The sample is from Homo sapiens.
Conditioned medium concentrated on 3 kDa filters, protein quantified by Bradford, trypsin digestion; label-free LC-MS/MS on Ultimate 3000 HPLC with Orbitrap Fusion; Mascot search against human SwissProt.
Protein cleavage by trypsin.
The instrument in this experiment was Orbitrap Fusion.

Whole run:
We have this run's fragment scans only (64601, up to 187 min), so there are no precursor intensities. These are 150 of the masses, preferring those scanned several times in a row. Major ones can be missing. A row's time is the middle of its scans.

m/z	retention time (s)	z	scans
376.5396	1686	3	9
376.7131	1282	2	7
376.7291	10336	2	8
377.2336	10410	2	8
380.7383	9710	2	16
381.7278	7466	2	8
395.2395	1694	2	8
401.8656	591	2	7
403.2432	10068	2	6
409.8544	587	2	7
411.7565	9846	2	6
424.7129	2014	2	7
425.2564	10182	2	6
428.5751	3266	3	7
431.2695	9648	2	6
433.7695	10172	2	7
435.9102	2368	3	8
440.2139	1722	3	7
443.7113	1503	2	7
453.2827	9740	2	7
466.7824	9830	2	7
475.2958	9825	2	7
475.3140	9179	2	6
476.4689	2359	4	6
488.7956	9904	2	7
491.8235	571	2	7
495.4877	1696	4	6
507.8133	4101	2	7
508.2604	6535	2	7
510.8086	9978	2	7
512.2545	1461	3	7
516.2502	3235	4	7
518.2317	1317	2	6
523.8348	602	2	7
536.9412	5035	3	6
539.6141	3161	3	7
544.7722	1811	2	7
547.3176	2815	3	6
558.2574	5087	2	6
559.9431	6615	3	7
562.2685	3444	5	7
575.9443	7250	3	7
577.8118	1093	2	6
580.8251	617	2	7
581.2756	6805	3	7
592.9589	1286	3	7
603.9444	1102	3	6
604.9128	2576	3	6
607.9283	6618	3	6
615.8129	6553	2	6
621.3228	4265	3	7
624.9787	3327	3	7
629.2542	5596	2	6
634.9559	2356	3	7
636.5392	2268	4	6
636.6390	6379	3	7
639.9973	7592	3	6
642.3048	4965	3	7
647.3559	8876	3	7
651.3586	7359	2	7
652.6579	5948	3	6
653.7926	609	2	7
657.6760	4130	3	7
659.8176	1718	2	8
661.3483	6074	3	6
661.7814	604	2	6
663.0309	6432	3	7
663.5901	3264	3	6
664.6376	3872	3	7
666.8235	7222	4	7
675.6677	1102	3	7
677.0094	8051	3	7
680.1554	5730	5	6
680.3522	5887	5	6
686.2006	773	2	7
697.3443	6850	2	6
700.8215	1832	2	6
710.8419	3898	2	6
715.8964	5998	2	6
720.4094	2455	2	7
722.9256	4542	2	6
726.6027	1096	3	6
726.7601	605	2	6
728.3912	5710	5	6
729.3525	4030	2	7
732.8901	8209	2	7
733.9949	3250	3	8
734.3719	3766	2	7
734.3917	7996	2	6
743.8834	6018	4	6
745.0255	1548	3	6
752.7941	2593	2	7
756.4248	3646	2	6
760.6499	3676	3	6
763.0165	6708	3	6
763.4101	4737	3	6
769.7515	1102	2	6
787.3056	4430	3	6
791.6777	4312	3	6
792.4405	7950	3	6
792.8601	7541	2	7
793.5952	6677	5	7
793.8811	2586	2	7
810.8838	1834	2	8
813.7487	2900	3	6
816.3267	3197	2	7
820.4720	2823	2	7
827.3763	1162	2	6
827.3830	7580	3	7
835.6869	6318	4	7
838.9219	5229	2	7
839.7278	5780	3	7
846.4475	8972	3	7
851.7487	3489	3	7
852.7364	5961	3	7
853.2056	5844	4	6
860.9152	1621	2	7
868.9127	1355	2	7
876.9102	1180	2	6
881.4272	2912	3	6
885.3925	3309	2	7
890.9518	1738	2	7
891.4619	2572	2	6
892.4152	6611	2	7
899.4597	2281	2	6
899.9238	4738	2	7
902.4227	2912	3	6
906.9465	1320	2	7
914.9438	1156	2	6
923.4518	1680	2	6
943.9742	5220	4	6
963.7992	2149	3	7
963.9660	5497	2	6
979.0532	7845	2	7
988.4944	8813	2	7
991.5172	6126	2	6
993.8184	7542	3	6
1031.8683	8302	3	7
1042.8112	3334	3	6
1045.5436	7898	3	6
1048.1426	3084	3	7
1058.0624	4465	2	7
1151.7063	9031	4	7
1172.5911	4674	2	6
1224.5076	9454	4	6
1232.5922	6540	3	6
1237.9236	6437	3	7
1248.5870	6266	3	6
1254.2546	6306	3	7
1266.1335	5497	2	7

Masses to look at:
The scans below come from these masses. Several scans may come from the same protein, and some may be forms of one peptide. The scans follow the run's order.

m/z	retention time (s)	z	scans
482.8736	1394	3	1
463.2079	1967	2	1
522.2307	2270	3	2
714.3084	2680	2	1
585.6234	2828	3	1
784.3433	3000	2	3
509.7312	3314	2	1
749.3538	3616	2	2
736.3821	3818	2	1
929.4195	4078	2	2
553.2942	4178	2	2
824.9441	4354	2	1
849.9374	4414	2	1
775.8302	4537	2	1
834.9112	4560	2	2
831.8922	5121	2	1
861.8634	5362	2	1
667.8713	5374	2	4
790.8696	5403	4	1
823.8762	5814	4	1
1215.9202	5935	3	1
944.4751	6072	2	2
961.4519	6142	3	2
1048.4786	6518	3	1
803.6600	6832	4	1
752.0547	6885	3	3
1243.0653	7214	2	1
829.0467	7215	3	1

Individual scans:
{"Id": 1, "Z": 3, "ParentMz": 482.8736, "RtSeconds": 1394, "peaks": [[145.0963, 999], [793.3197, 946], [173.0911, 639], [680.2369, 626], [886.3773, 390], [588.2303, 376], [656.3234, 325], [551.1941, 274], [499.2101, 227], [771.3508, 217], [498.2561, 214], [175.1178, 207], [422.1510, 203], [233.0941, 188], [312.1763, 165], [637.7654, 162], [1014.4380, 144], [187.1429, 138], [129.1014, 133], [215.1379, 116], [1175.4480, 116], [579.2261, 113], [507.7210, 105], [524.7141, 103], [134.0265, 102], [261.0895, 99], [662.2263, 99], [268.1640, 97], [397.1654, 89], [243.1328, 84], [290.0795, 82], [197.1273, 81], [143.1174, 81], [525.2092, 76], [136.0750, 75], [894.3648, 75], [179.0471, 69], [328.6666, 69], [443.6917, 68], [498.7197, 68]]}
Marked peaks: a2 at 145.0963 | b2 at 173.0911 | y1 at 175.1178 | internal VC[Carboxymethyl]-CO at 233.0941 | internal VC[Carboxymethyl] at 261.0895 | internal C[Carboxymethyl]Q at 290.0795 | y2 at 312.1763 | y5(2+) at 328.6666 | y7(2+) at 443.6917 | y3 at 498.2561 | y8-H2O(2+) at 498.7197 | y8-NH3(2+) at 499.2101 | y8(2+) at 507.7210 | y9-H2O(2+) at 579.2261 | y9(2+) at 588.2303 | y10(2+) at 637.7654 | y5 at 656.3234 | y6 at 771.3508 | y7 at 886.3773 | y8 at 1014.4380 | y9 at 1175.4480
Matches: {"TAVC[Carboxymethyl]QDDGTWHR": "99%"}

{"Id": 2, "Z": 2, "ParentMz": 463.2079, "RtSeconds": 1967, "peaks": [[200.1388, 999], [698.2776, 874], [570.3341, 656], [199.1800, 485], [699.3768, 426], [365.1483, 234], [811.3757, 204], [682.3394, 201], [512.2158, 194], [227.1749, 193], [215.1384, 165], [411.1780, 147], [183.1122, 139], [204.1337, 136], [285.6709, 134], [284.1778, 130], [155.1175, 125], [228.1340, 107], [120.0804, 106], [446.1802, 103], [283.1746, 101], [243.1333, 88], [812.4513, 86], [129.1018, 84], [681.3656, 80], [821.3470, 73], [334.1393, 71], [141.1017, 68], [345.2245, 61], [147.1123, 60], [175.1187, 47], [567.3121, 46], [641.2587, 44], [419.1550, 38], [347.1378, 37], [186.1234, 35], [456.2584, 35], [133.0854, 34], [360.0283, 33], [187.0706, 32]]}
Marked peaks: immonium F at 120.0804 | y1-H2O at 129.1018 | y1 at 147.1123 | y2-H2O at 186.1234 | internal GE at 187.0706 | a2 at 200.1388 | y2 at 204.1337 | b2 at 228.1340 | internal GEF at 334.1393 | y3-H2O at 347.1378 | y3 at 365.1483 | y4 at 512.2158 | y5 at 641.2587 | y6 at 698.2776
Matches: {"NIGEFC[Carboxymethyl]GK": "99%"}

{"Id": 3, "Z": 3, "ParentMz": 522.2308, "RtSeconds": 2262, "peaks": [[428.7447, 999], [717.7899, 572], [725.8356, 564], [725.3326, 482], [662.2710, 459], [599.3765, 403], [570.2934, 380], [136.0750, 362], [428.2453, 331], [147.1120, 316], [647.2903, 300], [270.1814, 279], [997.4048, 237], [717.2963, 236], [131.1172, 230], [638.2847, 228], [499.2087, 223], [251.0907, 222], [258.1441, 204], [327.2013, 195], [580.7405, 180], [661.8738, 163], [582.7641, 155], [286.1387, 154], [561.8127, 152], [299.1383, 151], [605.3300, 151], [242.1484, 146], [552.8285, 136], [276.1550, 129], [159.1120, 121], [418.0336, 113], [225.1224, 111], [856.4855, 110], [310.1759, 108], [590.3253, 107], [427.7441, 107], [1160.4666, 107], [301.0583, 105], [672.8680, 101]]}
Marked peaks: immonium Y at 136.0750 | y1 at 147.1120 | b2-NH3 at 225.1224 | b2 at 242.1484 | y2 at 310.1759 | y7(2+) at 499.2087 | y4 at 570.2934 | y8(2+) at 580.7405 | y9(2+) at 662.2710 | y10-H2O(2+) at 717.2963 | y10-NH3(2+) at 717.7899 | y7 at 997.4048 | y8 at 1160.4666
Matches: {"IQYYC[Carboxymethyl]HEPYYK": "99%"}

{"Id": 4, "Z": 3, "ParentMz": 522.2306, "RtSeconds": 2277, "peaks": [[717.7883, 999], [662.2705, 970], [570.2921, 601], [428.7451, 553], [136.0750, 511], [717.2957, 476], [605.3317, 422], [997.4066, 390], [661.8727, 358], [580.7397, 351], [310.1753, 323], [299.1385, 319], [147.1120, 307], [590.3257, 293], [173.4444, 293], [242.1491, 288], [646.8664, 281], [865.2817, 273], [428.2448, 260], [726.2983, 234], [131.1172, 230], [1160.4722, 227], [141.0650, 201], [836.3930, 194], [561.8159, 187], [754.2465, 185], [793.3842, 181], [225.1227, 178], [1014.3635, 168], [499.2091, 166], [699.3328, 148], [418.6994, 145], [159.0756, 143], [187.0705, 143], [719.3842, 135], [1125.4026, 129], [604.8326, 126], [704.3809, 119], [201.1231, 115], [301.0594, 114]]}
Same precursor as scan 3 and at about the same time. Shared peaks include scan 3's y1, y2, y4, y7, y7(2+), y8, y8(2+) and y9(2+).
Marked peaks: immonium Y at 136.0750 | y1 at 147.1120 | b2-NH3 at 225.1227 | b2 at 242.1491 | y2 at 310.1753 | y6(2+) at 418.6994 | y7(2+) at 499.2091 | y4 at 570.2921 | y8(2+) at 580.7397 | y9(2+) at 662.2705 | y5 at 699.3328 | y10-H2O(2+) at 717.2957 | y10-NH3(2+) at 717.7883 | y10(2+) at 726.2983 | y6 at 836.3930 | y7 at 997.4066 | y8 at 1160.4722
Matches: {"IQYYC[Carboxymethyl]HEPYYK": "99%"}

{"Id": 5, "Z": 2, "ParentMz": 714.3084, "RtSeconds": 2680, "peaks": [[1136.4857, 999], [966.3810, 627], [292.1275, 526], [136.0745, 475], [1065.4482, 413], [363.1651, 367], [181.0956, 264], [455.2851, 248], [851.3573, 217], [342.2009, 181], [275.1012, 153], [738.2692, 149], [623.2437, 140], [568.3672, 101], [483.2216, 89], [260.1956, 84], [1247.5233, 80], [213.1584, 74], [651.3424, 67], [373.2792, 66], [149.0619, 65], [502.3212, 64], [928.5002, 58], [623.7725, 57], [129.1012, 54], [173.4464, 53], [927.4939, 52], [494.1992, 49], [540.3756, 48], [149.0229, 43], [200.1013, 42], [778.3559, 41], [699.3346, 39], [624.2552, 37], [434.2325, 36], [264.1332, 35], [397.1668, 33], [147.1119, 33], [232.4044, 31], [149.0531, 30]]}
Marked peaks: immonium Y at 136.0745 | internal QA at 200.1013 | a2 at 264.1332 | b2-NH3 at 275.1012 | b2 at 292.1275 | b3 at 363.1651 | y4 at 494.1992 | y5 at 623.2437 | y11-H2O(2+) at 623.7725 | y6 at 738.2692 | y7 at 851.3573 | y8 at 966.3810 | y9 at 1065.4482 | y10 at 1136.4857 | y11-NH3 at 1247.5233
Matches: {"YQAVDLDEC[Carboxymethyl]ASR": "99%"}

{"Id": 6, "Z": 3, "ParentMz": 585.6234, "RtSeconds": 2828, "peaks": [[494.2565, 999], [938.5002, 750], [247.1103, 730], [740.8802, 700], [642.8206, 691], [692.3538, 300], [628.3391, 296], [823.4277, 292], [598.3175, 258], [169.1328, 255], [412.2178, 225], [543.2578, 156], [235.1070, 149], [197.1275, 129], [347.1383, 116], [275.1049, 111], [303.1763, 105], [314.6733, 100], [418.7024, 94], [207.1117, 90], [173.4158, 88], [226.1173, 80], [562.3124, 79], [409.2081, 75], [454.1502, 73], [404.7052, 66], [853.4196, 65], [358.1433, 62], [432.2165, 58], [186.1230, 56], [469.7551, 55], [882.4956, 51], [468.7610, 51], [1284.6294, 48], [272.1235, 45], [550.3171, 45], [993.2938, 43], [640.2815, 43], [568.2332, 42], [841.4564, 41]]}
Marked peaks: internal PV-CO at 169.1328 | internal GK at 186.1230 | internal PV at 197.1275 | a2 at 247.1103 | b2 at 275.1049 | y2 at 303.1763 | y5(2+) at 314.6733 | internal C[Carboxymethyl]GK at 347.1383 | internal PVC[Carboxymethyl] at 358.1433 | y3 at 432.2165 | y8(2+) at 469.7551 | y13(3+) at 494.2565 | internal PVC[Carboxymethyl]GK at 543.2578 | y10(2+) at 562.3124 | y5 at 628.3391 | y11(2+) at 642.8206 | y12(2+) at 692.3538 | y13(2+) at 740.8802 | y7 at 841.4564 | y8 at 938.5002 | y11 at 1284.6294
Matches: {"C[Carboxymethyl]LPVC[Carboxymethyl]GKPVNPVEQR": "99%"}

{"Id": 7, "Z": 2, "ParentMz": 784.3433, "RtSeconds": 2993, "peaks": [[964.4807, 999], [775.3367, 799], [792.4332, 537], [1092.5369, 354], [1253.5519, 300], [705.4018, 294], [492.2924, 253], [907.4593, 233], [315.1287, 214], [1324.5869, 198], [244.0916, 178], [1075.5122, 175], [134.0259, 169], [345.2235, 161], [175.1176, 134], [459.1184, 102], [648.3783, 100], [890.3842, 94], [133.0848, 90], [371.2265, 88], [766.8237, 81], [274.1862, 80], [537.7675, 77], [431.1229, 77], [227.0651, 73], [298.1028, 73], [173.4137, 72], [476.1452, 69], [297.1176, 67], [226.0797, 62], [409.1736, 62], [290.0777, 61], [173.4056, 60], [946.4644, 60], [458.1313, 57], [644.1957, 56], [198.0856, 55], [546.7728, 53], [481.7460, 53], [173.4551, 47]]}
Marked peaks: y1 at 175.1176 | b2-H2O at 226.0797 | b2-NH3 at 227.0651 | b2 at 244.0916 | y2 at 274.1862 | internal C[Carboxymethyl]Q at 290.0777 | b3-H2O at 297.1176 | b3-NH3 at 298.1028 | b3 at 315.1287 | y3 at 345.2235 | b4-H2O at 458.1313 | b4-NH3 at 459.1184 | b4 at 476.1452 | y4 at 492.2924 | y11-H2O(2+) at 537.7675 | y11(2+) at 546.7728 | b6-NH3 at 644.1957 | y6 at 648.3783 | y7 at 705.4018 | precursor-H2O(2+) at 775.3367 | y8 at 792.4332 | y9 at 907.4593 | y10-H2O at 946.4644 | y10 at 964.4807 | y11-NH3 at 1075.5122 | y11 at 1092.5369 | y12 at 1253.5519 | y13 at 1324.5869
Matches: {"QDAC[Carboxymethyl]QGDSGGVFAVR": "99%"}

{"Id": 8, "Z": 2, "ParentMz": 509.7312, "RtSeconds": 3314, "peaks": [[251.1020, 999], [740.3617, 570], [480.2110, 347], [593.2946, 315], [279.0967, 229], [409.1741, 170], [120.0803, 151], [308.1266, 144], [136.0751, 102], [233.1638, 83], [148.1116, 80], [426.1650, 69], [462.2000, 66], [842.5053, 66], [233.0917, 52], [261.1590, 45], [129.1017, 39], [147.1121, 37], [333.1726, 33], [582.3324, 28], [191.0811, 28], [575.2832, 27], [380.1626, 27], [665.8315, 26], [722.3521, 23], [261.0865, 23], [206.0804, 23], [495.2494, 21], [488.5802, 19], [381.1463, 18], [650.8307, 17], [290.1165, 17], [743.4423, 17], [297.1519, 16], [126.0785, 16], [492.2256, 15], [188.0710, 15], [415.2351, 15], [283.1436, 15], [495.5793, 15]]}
Marked peaks: immonium F at 120.0803 | y1-H2O at 129.1017 | immonium Y at 136.0751 | y1 at 147.1121 | internal FI-CO at 233.1638 | a2 at 251.1020 | b2-H2O at 261.0865 | internal FI at 261.1590 | b2 at 279.0967 | y2-H2O at 290.1165 | y5(2+) at 297.1519 | y2 at 308.1266 | y3 at 409.1741 | b3 at 426.1650 | y4-H2O at 462.2000 | y4 at 480.2110 | y5-H2O at 575.2832 | y5 at 593.2946 | y6-H2O at 722.3521 | y6 at 740.3617
Matches: {"DYFIATC[Carboxymethyl]K": "99%"}

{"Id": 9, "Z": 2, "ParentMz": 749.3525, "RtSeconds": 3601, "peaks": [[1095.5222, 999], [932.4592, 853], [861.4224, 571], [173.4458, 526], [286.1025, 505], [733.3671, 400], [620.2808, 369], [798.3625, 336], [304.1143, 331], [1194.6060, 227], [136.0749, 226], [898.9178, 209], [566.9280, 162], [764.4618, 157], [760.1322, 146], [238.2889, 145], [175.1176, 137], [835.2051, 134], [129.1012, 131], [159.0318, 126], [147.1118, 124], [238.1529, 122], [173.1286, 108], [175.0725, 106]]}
Marked peaks: immonium Y at 136.0749 | b2 at 175.0725 | y1 at 175.1176 | b3-H2O at 286.1025 | b3 at 304.1143 | y5 at 620.2808 | y6 at 733.3671 | y7 at 861.4224 | y8 at 932.4592 | y9 at 1095.5222 | y10 at 1194.6060
Matches: {"SSEVYAQLC[Carboxymethyl]NVAR": "99%"}

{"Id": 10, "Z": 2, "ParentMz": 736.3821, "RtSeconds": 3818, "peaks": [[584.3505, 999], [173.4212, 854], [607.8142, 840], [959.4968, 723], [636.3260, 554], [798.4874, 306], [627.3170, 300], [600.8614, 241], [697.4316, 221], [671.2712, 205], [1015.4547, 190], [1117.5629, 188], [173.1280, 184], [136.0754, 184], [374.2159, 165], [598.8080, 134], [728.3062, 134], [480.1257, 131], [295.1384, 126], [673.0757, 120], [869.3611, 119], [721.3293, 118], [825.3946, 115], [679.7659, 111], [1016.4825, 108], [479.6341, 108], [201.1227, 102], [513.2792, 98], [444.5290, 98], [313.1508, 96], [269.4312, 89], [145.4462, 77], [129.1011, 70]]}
Marked peaks: a2 at 173.1280 | b2 at 201.1227 | internal GPGT at 313.1508 | y3 at 374.2159 | y5 at 584.3505 | y11-H2O(2+) at 598.8080 | y11(2+) at 607.8142 | y12-H2O(2+) at 627.3170 | y12(2+) at 636.3260 | y6 at 697.4316 | y7 at 798.4874 | y8 at 959.4968 | y10 at 1117.5629
Matches: {"SLGPGTC[Carboxymethyl]TLPLAQR": "99%"}

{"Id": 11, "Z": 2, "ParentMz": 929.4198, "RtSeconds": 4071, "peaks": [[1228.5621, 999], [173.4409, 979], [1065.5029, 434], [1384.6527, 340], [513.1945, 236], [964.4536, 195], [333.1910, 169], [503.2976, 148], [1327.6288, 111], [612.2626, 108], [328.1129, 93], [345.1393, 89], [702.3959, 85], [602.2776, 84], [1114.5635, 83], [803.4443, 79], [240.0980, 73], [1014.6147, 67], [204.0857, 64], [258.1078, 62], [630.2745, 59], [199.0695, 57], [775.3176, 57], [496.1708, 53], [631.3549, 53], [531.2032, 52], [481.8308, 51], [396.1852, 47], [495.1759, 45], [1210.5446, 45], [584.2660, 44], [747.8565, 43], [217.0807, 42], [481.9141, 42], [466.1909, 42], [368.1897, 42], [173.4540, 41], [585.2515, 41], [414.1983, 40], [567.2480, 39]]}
Marked peaks: b2-H2O at 199.0695 | b2 at 217.0807 | internal EQ-H2O at 240.0980 | internal EQ at 258.1078 | b3-H2O at 328.1129 | y2 at 333.1910 | internal SEQ at 345.1393 | internal EQGV at 414.1983 | y4 at 503.2976 | b5-H2O at 513.1945 | b5 at 531.2032 | a6 at 602.2776 | b6-H2O at 612.2626 | b6 at 630.2745 | y5 at 631.3549 | y6 at 702.3959 | y13-H2O(2+) at 747.8565 | b7-H2O at 775.3176 | y7 at 803.4443 | y8 at 964.4536 | y9 at 1065.5029 | y10-H2O at 1210.5446 | y10 at 1228.5621 | y11 at 1327.6288 | y12 at 1384.6527
Matches: {"ESEQGVYTC[Carboxymethyl]TAQGIWK": "99%"}

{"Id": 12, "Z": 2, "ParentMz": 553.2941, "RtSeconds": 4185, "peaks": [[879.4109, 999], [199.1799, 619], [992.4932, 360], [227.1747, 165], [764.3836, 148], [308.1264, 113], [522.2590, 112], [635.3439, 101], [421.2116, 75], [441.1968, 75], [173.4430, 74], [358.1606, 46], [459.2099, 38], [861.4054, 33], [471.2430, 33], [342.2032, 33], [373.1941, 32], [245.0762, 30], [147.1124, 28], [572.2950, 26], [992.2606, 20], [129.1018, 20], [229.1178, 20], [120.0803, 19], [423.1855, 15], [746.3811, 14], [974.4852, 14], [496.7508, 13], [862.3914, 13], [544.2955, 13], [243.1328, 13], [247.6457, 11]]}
Marked peaks: y1-H2O at 129.1018 | y1 at 147.1124 | a2 at 199.1799 | b2 at 227.1747 | internal LD at 229.1178 | internal EL at 243.1328 | internal DE at 245.0762 | y2 at 308.1264 | b3 at 342.2032 | internal LDE at 358.1606 | y3 at 421.2116 | internal DELT at 459.2099 | b4 at 471.2430 | y8(2+) at 496.7508 | y4 at 522.2590 | y5 at 635.3439 | y6 at 764.3836 | y7-H2O at 861.4054 | y7-NH3 at 862.3914 | y7 at 879.4109 | y8-H2O at 974.4852 | y8 at 992.4932
Matches: {"ILDELTLC[Carboxymethyl]K": "99%"}

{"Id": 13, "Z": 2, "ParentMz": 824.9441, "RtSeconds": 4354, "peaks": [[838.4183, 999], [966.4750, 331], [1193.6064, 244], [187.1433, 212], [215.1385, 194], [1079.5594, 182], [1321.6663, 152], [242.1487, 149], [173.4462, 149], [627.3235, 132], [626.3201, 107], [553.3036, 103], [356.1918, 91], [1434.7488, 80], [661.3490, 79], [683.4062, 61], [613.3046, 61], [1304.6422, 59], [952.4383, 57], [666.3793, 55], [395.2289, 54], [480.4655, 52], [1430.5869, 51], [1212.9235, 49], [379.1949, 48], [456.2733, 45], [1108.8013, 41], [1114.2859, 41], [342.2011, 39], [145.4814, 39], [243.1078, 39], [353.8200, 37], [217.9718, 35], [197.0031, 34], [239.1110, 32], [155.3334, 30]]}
Marked peaks: a2 at 187.1433 | b2 at 215.1385 | internal IQ at 242.1487 | internal QN at 243.1078 | internal IQN at 356.1918 | b4 at 456.2733 | b5-NH3 at 553.3036 | y4 at 613.3046 | b6-NH3 at 666.3793 | b6 at 683.4062 | y6 at 838.4183 | y7 at 966.4750 | y8 at 1079.5594 | y9 at 1193.6064 | y10-NH3 at 1304.6422 | y10 at 1321.6663 | y11 at 1434.7488
Matches: {"TIIQNLQPQYQFR": "99%"}

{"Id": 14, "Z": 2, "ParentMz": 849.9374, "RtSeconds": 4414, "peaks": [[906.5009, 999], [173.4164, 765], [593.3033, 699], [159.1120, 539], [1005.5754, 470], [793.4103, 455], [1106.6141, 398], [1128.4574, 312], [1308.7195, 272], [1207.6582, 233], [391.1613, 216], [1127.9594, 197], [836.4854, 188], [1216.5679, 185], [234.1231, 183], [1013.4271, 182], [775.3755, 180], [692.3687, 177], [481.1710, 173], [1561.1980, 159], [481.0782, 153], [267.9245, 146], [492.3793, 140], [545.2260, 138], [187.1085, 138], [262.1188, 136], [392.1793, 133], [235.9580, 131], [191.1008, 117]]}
Marked peaks: a2 at 234.1231 | b2 at 262.1188 | b3 at 391.1613 | y5 at 593.3033 | y6 at 692.3687 | b7-H2O at 775.3755 | y7 at 793.4103 | y8 at 906.5009 | y9 at 1005.5754 | y10 at 1106.6141 | y11 at 1207.6582 | y12 at 1308.7195
Matches: {"NFETTTVITVPTGYR": "99%"}

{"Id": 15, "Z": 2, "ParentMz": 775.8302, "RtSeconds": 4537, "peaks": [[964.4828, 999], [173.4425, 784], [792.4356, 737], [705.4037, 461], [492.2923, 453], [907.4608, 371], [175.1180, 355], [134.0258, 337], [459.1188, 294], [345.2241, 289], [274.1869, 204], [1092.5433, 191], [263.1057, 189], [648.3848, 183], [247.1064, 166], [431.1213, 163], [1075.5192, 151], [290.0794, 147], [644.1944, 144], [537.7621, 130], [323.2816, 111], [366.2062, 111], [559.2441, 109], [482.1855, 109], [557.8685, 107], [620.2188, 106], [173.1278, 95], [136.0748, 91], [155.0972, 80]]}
Relative to scan 7, this peptide measures about 17.03 Da lighter. The peaks in common include that scan's y3, y4, y6, y7, y8, y9, y10 and y11. Shifted by that mass: that scan's b4 to 459.1188.
Marked peaks: y1 at 175.1180 | y2 at 274.1869 | internal C[Carboxymethyl]Q at 290.0794 | y3 at 345.2241 | a4 at 431.1213 | b4 at 459.1188 | y4 at 492.2923 | b6 at 644.1944 | y6 at 648.3848 | y7 at 705.4037 | y8 at 792.4356 | y9 at 907.4608 | y10 at 964.4828 | y11-NH3 at 1075.5192 | y11 at 1092.5433
Matches: {"[Gln->pyro-Glu]-QDAC[Carboxymethyl]QGDSGGVFAVR": "99%"}

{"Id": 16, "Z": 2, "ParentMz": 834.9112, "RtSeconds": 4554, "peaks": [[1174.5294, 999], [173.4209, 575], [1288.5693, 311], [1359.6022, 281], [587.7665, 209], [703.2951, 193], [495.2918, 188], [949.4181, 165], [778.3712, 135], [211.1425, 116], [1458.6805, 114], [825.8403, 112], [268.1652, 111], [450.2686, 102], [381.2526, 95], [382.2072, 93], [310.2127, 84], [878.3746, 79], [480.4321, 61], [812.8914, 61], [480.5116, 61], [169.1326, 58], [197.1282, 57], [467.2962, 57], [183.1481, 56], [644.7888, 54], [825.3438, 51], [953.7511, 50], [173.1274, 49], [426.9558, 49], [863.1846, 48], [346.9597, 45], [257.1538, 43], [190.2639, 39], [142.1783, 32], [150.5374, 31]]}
Marked peaks: internal PV-CO at 169.1326 | a2 at 183.1481 | internal PV at 197.1282 | b2 at 211.1425 | internal PVA at 268.1652 | b3 at 310.2127 | b4 at 381.2526 | internal PVAN at 382.2072 | a5 at 467.2962 | b5 at 495.2918 | y9(2+) at 587.7665 | y10(2+) at 644.7888 | y13(2+) at 778.3712 | y6 at 878.3746 | y7 at 949.4181 | y9 at 1174.5294 | y10 at 1288.5693 | y11 at 1359.6022 | y12 at 1458.6805
Matches: {"LPVANPQAC[Carboxymethyl]ENWLR": "99%"}

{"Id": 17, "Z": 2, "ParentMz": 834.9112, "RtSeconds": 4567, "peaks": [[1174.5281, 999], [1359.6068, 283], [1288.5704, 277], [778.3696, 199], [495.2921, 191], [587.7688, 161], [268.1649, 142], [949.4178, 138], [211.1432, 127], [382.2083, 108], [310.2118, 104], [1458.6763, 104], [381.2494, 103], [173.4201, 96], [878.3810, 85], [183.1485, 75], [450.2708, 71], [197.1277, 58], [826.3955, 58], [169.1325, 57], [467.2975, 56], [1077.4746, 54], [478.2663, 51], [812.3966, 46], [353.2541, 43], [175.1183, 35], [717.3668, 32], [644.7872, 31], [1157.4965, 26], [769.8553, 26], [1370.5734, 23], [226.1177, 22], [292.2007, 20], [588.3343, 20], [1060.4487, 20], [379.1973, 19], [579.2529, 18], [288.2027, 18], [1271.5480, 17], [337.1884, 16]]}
Same precursor as scan 16 and at about the same time. Shared peaks include that scan's y7, y9, y9(2+), y10, y10(2+), y11, y12 and y13(2+).
Marked peaks: internal PV-CO at 169.1325 | y1 at 175.1183 | a2 at 183.1485 | internal PV at 197.1277 | b2 at 211.1432 | internal PQ at 226.1177 | internal PVA at 268.1649 | y2 at 288.2027 | b3-H2O at 292.2007 | b3 at 310.2118 | a4 at 353.2541 | b4 at 381.2494 | internal PVAN at 382.2083 | a5 at 467.2975 | b5-NH3 at 478.2663 | b5 at 495.2921 | y9-NH3(2+) at 579.2529 | y9(2+) at 587.7688 | y10(2+) at 644.7872 | y5 at 717.3668 | y13-NH3(2+) at 769.8553 | y13(2+) at 778.3696 | precursor-NH3(2+) at 826.3955 | y6 at 878.3810 | y7 at 949.4178 | y8-NH3 at 1060.4487 | y8 at 1077.4746 | y9-NH3 at 1157.4965 | y9 at 1174.5281 | y10-NH3 at 1271.5480 | y10 at 1288.5704 | y11 at 1359.6068 | y12 at 1458.6763
Matches: {"LPVANPQAC[Carboxymethyl]ENWLR": "99%"}

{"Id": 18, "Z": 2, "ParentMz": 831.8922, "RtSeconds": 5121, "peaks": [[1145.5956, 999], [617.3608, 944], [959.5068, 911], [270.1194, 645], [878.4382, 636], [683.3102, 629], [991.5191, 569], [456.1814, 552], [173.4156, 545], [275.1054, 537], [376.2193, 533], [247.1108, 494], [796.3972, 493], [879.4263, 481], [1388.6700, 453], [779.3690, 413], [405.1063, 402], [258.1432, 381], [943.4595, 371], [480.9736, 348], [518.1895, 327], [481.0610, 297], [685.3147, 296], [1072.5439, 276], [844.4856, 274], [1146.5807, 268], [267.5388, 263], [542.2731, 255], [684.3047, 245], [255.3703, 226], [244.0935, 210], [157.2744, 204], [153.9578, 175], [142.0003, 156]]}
Marked peaks: a2 at 247.1108 | y2-NH3 at 258.1432 | b2 at 275.1054 | y3 at 376.2193 | internal C[Carboxymethyl]DQ at 405.1063 | b4 at 518.1895 | y6 at 617.3608 | y8 at 844.4856 | y9 at 959.5068 | y10 at 1145.5956 | y12 at 1388.6700
Matches: {"IC[Carboxymethyl]DQWDNLGALTQK": "90%"}

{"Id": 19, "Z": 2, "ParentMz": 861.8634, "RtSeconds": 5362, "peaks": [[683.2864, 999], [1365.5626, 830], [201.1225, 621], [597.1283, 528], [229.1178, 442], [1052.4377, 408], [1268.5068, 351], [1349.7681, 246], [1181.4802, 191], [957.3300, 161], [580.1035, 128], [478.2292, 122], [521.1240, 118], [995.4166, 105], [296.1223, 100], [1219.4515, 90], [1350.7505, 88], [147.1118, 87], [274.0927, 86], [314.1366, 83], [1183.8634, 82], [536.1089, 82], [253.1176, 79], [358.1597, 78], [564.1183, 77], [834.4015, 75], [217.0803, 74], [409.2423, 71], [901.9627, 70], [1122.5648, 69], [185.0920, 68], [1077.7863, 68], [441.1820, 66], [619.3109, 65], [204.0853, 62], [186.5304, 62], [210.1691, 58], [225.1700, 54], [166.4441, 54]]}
Marked peaks: y1 at 147.1118 | internal PS at 185.0920 | a2 at 201.1225 | internal SE at 217.0803 | b2 at 229.1178 | internal EPS-H2O at 296.1223 | internal EPS at 314.1366 | b3 at 358.1597 | y3 at 409.2423 | y11(2+) at 683.2864 | y6 at 834.4015 | y7 at 995.4166 | y8 at 1052.4377 | y9 at 1181.4802 | y10 at 1268.5068 | y11 at 1365.5626
Matches: {"DLEPSEGC[Carboxymethyl]FYDYVK": "99%"}

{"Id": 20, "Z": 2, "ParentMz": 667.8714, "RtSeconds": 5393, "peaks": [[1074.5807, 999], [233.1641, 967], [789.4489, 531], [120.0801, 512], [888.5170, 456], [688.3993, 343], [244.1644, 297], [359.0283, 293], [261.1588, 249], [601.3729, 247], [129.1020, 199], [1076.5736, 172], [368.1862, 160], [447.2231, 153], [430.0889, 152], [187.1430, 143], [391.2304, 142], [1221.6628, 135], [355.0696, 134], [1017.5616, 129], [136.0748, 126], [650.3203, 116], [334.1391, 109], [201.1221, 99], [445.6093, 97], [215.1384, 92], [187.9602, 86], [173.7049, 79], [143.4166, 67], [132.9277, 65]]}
Marked peaks: immonium F at 120.0801 | y1-H2O at 129.1020 | internal VT at 201.1221 | a2 at 233.1641 | y2 at 244.1644 | b2 at 261.1588 | internal FGE at 334.1391 | y3 at 391.2304 | b4 at 447.2231 | y5 at 601.3729 | y6 at 688.3993 | y7 at 789.4489 | y8 at 888.5170 | y9 at 1017.5616 | y10 at 1074.5807 | y11 at 1221.6628
Matches: {"LFGEVTSPLFPK": "99%"}

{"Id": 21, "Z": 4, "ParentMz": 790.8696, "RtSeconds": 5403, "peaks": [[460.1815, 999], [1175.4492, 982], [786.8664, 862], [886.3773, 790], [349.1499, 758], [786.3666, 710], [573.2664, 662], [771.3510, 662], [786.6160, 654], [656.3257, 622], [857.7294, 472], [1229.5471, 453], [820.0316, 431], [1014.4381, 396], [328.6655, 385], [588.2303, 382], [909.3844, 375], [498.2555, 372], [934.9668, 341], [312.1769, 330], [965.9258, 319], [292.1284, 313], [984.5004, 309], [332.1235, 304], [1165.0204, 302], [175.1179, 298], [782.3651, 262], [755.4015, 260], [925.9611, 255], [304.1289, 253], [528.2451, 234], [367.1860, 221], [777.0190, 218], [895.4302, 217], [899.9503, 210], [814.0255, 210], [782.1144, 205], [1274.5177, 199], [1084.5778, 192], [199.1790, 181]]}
Against scan 1, the neutral mass is about 1713.85 Da heavier. Shared peaks include that scan's y3, y5, y5(2+), y6, y7, y8, y9 and y9(2+).
Marked peaks: y1 at 175.1179 | internal YQ at 292.1284 | y2 at 312.1769 | y5(2+) at 328.6655 | b3-NH3 at 332.1235 | b3 at 349.1499 | b4-NH3 at 460.1815 | y3 at 498.2555 | b5-NH3 at 573.2664 | y9(2+) at 588.2303 | y5 at 656.3257 | y6 at 771.3510 | y20(3+) at 777.0190 | precursor-H2O(4+) at 786.3666 | precursor-NH3(4+) at 786.6160 | precursor-NH3(4+) 13C at 786.8664 | y21(3+) at 820.0316 | y22(3+) at 857.7294 | y7 at 886.3773 | y15(2+) at 909.3844 | b17-H2O(2+) at 934.9668 | y16(2+) at 965.9258 | b18-H2O(2+) at 984.5004 | y8 at 1014.4381 | y20(2+) at 1165.0204 | y9 at 1175.4492 | y21(2+) at 1229.5471 | y10 at 1274.5177
Matches: {"QGYQLIEGNQVLHSFTAVC[Carboxymethyl]QDDGTWHR": "99%"}

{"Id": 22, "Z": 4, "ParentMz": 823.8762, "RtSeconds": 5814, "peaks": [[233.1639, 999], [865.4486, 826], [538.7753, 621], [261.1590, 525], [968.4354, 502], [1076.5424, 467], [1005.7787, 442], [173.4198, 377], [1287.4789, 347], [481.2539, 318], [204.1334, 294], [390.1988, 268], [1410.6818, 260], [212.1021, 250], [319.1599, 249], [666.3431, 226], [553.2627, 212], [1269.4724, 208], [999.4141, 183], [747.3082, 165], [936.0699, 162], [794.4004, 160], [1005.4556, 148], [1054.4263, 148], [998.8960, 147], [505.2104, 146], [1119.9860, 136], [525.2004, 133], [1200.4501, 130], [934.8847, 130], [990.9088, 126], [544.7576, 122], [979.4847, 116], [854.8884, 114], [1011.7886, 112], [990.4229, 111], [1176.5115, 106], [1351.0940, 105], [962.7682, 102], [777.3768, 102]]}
Marked peaks: y2 at 204.1334 | a2 at 233.1639 | b2 at 261.1590 | y3 at 319.1599 | b3 at 390.1988 | y5 at 553.2627 | y6 at 666.3431 | y7-NH3 at 777.3768 | y7 at 794.4004 | y14(2+) at 854.8884 | y23(3+) at 936.0699 | y16(2+) at 968.4354 | b16(2+) at 990.4229 | y12 at 1410.6818
Matches: {"FLEPFDIDDHQQVHC[Carboxymethyl]PYDQLQIYAN[Deamidated]GK": "90%"}

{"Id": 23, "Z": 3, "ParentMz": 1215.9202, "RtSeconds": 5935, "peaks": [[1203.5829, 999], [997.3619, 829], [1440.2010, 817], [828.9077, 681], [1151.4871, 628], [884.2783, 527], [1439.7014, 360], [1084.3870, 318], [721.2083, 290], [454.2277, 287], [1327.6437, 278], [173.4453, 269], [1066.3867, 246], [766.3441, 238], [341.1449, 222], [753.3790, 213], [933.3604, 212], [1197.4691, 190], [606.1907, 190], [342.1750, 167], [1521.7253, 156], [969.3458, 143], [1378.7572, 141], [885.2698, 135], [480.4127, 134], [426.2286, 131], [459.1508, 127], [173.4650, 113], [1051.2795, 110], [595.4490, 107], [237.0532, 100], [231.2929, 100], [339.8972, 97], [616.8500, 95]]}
Marked peaks: -
Matches: no confident match

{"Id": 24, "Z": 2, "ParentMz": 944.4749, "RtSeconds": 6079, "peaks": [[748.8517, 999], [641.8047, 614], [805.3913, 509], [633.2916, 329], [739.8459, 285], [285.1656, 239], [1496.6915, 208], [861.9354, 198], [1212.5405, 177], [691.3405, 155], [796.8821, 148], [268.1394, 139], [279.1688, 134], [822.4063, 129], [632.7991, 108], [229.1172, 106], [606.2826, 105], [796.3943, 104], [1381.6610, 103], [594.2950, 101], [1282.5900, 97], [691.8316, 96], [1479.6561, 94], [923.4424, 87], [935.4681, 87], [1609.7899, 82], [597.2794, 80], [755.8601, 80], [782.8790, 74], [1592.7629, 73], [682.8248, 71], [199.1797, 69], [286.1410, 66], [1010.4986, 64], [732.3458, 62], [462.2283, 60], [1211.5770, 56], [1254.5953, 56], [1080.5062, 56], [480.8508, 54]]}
Marked peaks: internal DL at 229.1172 | b2-NH3 at 268.1394 | y2 at 279.1688 | b2 at 285.1656 | internal AVD at 286.1410 | b8(2+) at 462.2283 | b5 at 594.2950 | b11-H2O(2+) at 597.2794 | b11(2+) at 606.2826 | b12-H2O(2+) at 632.7991 | b12-NH3(2+) at 633.2916 | b12(2+) at 641.8047 | b13-NH3(2+) at 682.8248 | b13(2+) at 691.3405 | b14-H2O(2+) at 739.8459 | b14(2+) at 748.8517 | b15-H2O(2+) at 796.3943 | b15-NH3(2+) at 796.8821 | b15(2+) at 805.3913 | b7 at 822.4063 | b16(2+) at 861.9354 | b8 at 923.4424 | precursor-H2O(2+) at 935.4681 | b9 at 1010.4986 | b10-NH3 at 1080.5062 | b11 at 1211.5770 | a12 at 1254.5953 | b12 at 1282.5900 | b13 at 1381.6610 | b14-NH3 at 1479.6561 | b14 at 1496.6915 | b15-NH3 at 1592.7629 | b15 at 1609.7899
Matches: {"QRPPDLDTSSNAVDLLF": "99%"}

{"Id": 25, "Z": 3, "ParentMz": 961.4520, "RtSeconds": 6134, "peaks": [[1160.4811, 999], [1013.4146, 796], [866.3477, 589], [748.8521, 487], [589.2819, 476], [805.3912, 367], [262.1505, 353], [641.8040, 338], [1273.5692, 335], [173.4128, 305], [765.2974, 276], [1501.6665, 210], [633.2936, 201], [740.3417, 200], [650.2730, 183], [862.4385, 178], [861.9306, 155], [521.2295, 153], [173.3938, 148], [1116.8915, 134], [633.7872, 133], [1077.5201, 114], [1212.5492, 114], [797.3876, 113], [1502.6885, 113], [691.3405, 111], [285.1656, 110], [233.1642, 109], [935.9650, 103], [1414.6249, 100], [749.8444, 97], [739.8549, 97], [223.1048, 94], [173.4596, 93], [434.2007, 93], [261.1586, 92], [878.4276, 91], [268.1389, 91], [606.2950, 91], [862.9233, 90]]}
Relative to scan 24, the neutral mass is about 994.40 Da heavier. The peaks in common include that scan's b2, b12(2+), b13(2+), b14(2+), b15(2+) and b16(2+). Moved by the same mass: that scan's y2 to 1273.5692 (y11 here).
Marked peaks: internal LF-CO at 233.1642 | internal LF at 261.1586 | y2 at 262.1505 | b2-NH3 at 268.1389 | b2 at 285.1656 | y4 at 434.2007 | y5 at 521.2295 | b12-NH3(2+) at 633.2936 | b12(2+) at 641.8040 | y6 at 650.2730 | b13(2+) at 691.3405 | b14-H2O(2+) at 739.8549 | b14-NH3(2+) at 740.3417 | b14(2+) at 748.8521 | y7 at 765.2974 | b15(2+) at 805.3912 | b16(2+) at 861.9306 | b16(2+) 13C at 862.4385 | y8 at 866.3477 | y9 at 1013.4146 | y10 at 1160.4811 | y11 at 1273.5692 | y13 at 1501.6665
Matches: {"QRPPDLDTSSNAVDLLFFTDESGDSR": "99%"}

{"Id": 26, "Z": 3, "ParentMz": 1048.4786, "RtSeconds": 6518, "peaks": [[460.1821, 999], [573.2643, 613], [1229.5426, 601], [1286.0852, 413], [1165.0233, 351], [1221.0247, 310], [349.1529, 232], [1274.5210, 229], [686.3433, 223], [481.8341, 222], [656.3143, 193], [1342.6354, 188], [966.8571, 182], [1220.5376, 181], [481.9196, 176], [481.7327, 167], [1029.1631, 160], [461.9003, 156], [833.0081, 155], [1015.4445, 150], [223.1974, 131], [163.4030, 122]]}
Against scan 21, the neutral mass is about 17.04 Da lighter. Recurring here: that scan's y10, y20(2+) and y21(2+).
Marked peaks: internal GYQ at 349.1529 | b4 at 460.1821 | b5 at 573.2643 | b6 at 686.3433 | y20(2+) at 1165.0233 | y21-H2O(2+) at 1220.5376 | y21-NH3(2+) at 1221.0247 | y21(2+) at 1229.5426 | y10 at 1274.5210 | y22(2+) at 1286.0852 | y23(2+) at 1342.6354
Matches: {"[Gln->pyro-Glu]-QGYQLIEGNQVLHSFTAVC[Carboxymethyl]QDDGTWHR": "90%"}

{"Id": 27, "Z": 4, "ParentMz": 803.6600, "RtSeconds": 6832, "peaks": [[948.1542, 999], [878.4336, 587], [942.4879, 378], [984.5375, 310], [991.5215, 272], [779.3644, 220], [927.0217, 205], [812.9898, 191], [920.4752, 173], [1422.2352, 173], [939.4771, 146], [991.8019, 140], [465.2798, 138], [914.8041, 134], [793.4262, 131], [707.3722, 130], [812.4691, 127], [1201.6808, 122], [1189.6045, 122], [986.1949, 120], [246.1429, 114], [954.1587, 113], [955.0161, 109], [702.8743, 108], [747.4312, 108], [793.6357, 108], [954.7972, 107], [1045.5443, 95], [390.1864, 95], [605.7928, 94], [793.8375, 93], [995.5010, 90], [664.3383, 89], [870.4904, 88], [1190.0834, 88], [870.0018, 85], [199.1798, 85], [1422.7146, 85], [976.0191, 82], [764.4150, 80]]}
Marked peaks: -
Matches: no reliable match

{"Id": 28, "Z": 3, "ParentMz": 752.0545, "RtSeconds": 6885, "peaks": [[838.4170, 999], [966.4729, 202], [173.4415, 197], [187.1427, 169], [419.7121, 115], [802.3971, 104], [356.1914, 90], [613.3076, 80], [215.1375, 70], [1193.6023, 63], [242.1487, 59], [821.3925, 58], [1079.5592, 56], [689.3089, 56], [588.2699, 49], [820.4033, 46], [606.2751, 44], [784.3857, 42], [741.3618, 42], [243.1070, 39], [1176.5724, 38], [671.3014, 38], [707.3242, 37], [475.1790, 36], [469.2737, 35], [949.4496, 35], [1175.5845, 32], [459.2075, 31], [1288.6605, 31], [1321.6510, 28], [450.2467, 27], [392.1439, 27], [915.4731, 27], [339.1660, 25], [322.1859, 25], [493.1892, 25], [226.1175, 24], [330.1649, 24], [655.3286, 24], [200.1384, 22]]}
Compared with scan 13, this peptide measures about 605.27 Da heavier. Shared peaks include that scan's b2, y4, y6, y7, y8, y9 and y10. Moved by the same mass: scan 13's b6 to 1288.6605 (b11 here).
Marked peaks: a2 at 187.1427 | b2 at 215.1375 | internal QP at 226.1175 | internal IQ at 242.1487 | internal QN at 243.1070 | y2 at 322.1859 | b3 at 330.1649 | internal IQN at 356.1914 | internal DEF at 392.1439 | y6(2+) at 419.7121 | y3 at 450.2467 | b4 at 459.2075 | internal IIQN at 469.2737 | internal DEFT at 493.1892 | b5-H2O at 588.2699 | b5 at 606.2751 | y4 at 613.3076 | b6-H2O at 689.3089 | b6 at 707.3242 | y5 at 741.3618 | b7-H2O at 802.3971 | b7 at 820.4033 | y6-NH3 at 821.3925 | y6 at 838.4170 | b8-H2O at 915.4731 | y7-NH3 at 949.4496 | y7 at 966.4729 | y8 at 1079.5592 | b10 at 1175.5845 | y9-NH3 at 1176.5724 | y9 at 1193.6023 | b11 at 1288.6605 | y10 at 1321.6510
Matches: {"TLDEFTIIQNLQPQYQFR": "99%"}

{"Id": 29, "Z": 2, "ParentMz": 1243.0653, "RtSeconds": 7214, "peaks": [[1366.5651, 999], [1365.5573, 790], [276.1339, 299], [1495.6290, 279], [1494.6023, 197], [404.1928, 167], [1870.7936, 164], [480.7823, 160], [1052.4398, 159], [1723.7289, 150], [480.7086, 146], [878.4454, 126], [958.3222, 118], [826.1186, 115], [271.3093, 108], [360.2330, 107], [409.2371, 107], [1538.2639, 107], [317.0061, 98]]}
Against scan 19, this peptide measures about 762.40 Da heavier. The peaks in common include scan 19's y3, y8 and y11.
Marked peaks: b3 at 360.2330 | internal FQQ at 404.1928 | y3 at 409.2371 | b7 at 878.4454 | y8 at 1052.4398 | y11 at 1365.5573 | y11 13C at 1366.5651 | y12 at 1494.6023
Matches: {"LVFQQFDLEPSEGC[Carboxymethyl]FYDYVK": "90%"}

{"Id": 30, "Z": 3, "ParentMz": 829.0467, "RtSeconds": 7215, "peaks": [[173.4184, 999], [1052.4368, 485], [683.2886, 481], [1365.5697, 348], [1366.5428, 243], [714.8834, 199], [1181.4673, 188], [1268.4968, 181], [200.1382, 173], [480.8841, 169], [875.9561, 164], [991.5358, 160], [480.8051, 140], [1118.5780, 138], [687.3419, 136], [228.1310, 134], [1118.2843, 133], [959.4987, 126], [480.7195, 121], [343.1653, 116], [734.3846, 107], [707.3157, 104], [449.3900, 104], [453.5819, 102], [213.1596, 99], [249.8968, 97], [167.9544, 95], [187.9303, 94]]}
Relative to scan 19, the neutral mass is about 762.41 Da heavier. Shared peaks include scan 19's y8, y9, y10, y11 and y11(2+). Moved by the same mass: that scan's b2 to 991.5358 (b8 here).
Marked peaks: b2 at 213.1596 | y11(2+) at 683.2886 | y5 at 687.3419 | b8 at 991.5358 | y8 at 1052.4368 | y9 at 1181.4673 | y10 at 1268.4968 | y11 at 1365.5697
Matches: {"LVFQQFDLEPSEGC[Carboxymethyl]FYDYVK": "90%"}

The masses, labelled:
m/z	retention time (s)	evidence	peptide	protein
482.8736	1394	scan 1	TAVC[Carboxymethyl]QDDGTWHR	C1R
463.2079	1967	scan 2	NIGEFC[Carboxymethyl]GK	C1R
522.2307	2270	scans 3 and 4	IQYYC[Carboxymethyl]HEPYYK	C1R
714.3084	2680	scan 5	YQAVDLDEC[Carboxymethyl]ASR	C1R
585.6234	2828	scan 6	C[Carboxymethyl]LPVC[Carboxymethyl]GKPVNPVEQR	C1R
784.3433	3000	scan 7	QDAC[Carboxymethyl]QGDSGGVFAVR	C1R
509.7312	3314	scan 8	DYFIATC[Carboxymethyl]K	C1R
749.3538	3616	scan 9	SSEVYAQLC[Carboxymethyl]NVAR	LTBP2
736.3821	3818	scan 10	SLGPGTC[Carboxymethyl]TLPLAQR	LTBP2
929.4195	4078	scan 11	ESEQGVYTC[Carboxymethyl]TAQGIWK	C1R
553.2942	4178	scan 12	ILDELTLC[Carboxymethyl]K	-
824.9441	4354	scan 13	TIIQNLQPQYQFR	C1R
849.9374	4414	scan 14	NFETTTVITVPTGYR	C1R
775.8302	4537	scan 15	[Gln->pyro-Glu]-QDAC[Carboxymethyl]QGDSGGVFAVR	C1R
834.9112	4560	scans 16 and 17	LPVANPQAC[Carboxymethyl]ENWLR	C1R
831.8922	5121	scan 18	IC[Carboxymethyl]DQWDNLGALTQK	ACTN1
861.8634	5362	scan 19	DLEPSEGC[Carboxymethyl]FYDYVK	C1R
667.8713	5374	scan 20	LFGEVTSPLFPK	C1R
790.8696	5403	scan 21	QGYQLIEGNQVLHSFTAVC[Carboxymethyl]QDDGTWHR	C1R
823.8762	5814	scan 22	FLEPFDIDDHQQVHC[Carboxymethyl]PYDQLQIYAN[Deamidated]GK	C1R
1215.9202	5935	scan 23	unlabelled	-
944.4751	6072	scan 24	QRPPDLDTSSNAVDLLF	C1R
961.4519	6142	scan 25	QRPPDLDTSSNAVDLLFFTDESGDSR	C1R
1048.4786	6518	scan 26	[Gln->pyro-Glu]-QGYQLIEGNQVLHSFTAVC[Carboxymethyl]QDDGTWHR	C1R
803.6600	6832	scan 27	unlabelled	-
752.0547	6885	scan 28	TLDEFTIIQNLQPQYQFR	C1R
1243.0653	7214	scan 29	LVFQQFDLEPSEGC[Carboxymethyl]FYDYVK	C1R
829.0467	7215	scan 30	LVFQQFDLEPSEGC[Carboxymethyl]FYDYVK	C1R

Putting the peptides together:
- Scans 1, 2, 3, 4, 5, 6, 7, 8, 11, 13, 14, 15, 16, 17, 19, 20, 21, 22, 24, 25, 26, 28, 29 and 30: 19 peptides of Complement C1r subcomponent (C1R, P00736). These scans cover residues 25-36, 41-55, 58-77, 138-149, 236-296, 314-366, 402-412, 421-436, 447-461, 612-625 and 647-661 of its 705 residues.
- Scans 9 and 10: 2 peptides of Latent-transforming growth factor beta-binding protein 2 (LTBP2, Q14767). These scans cover residues 677-690 and 1628-1640 of its 1821 residues.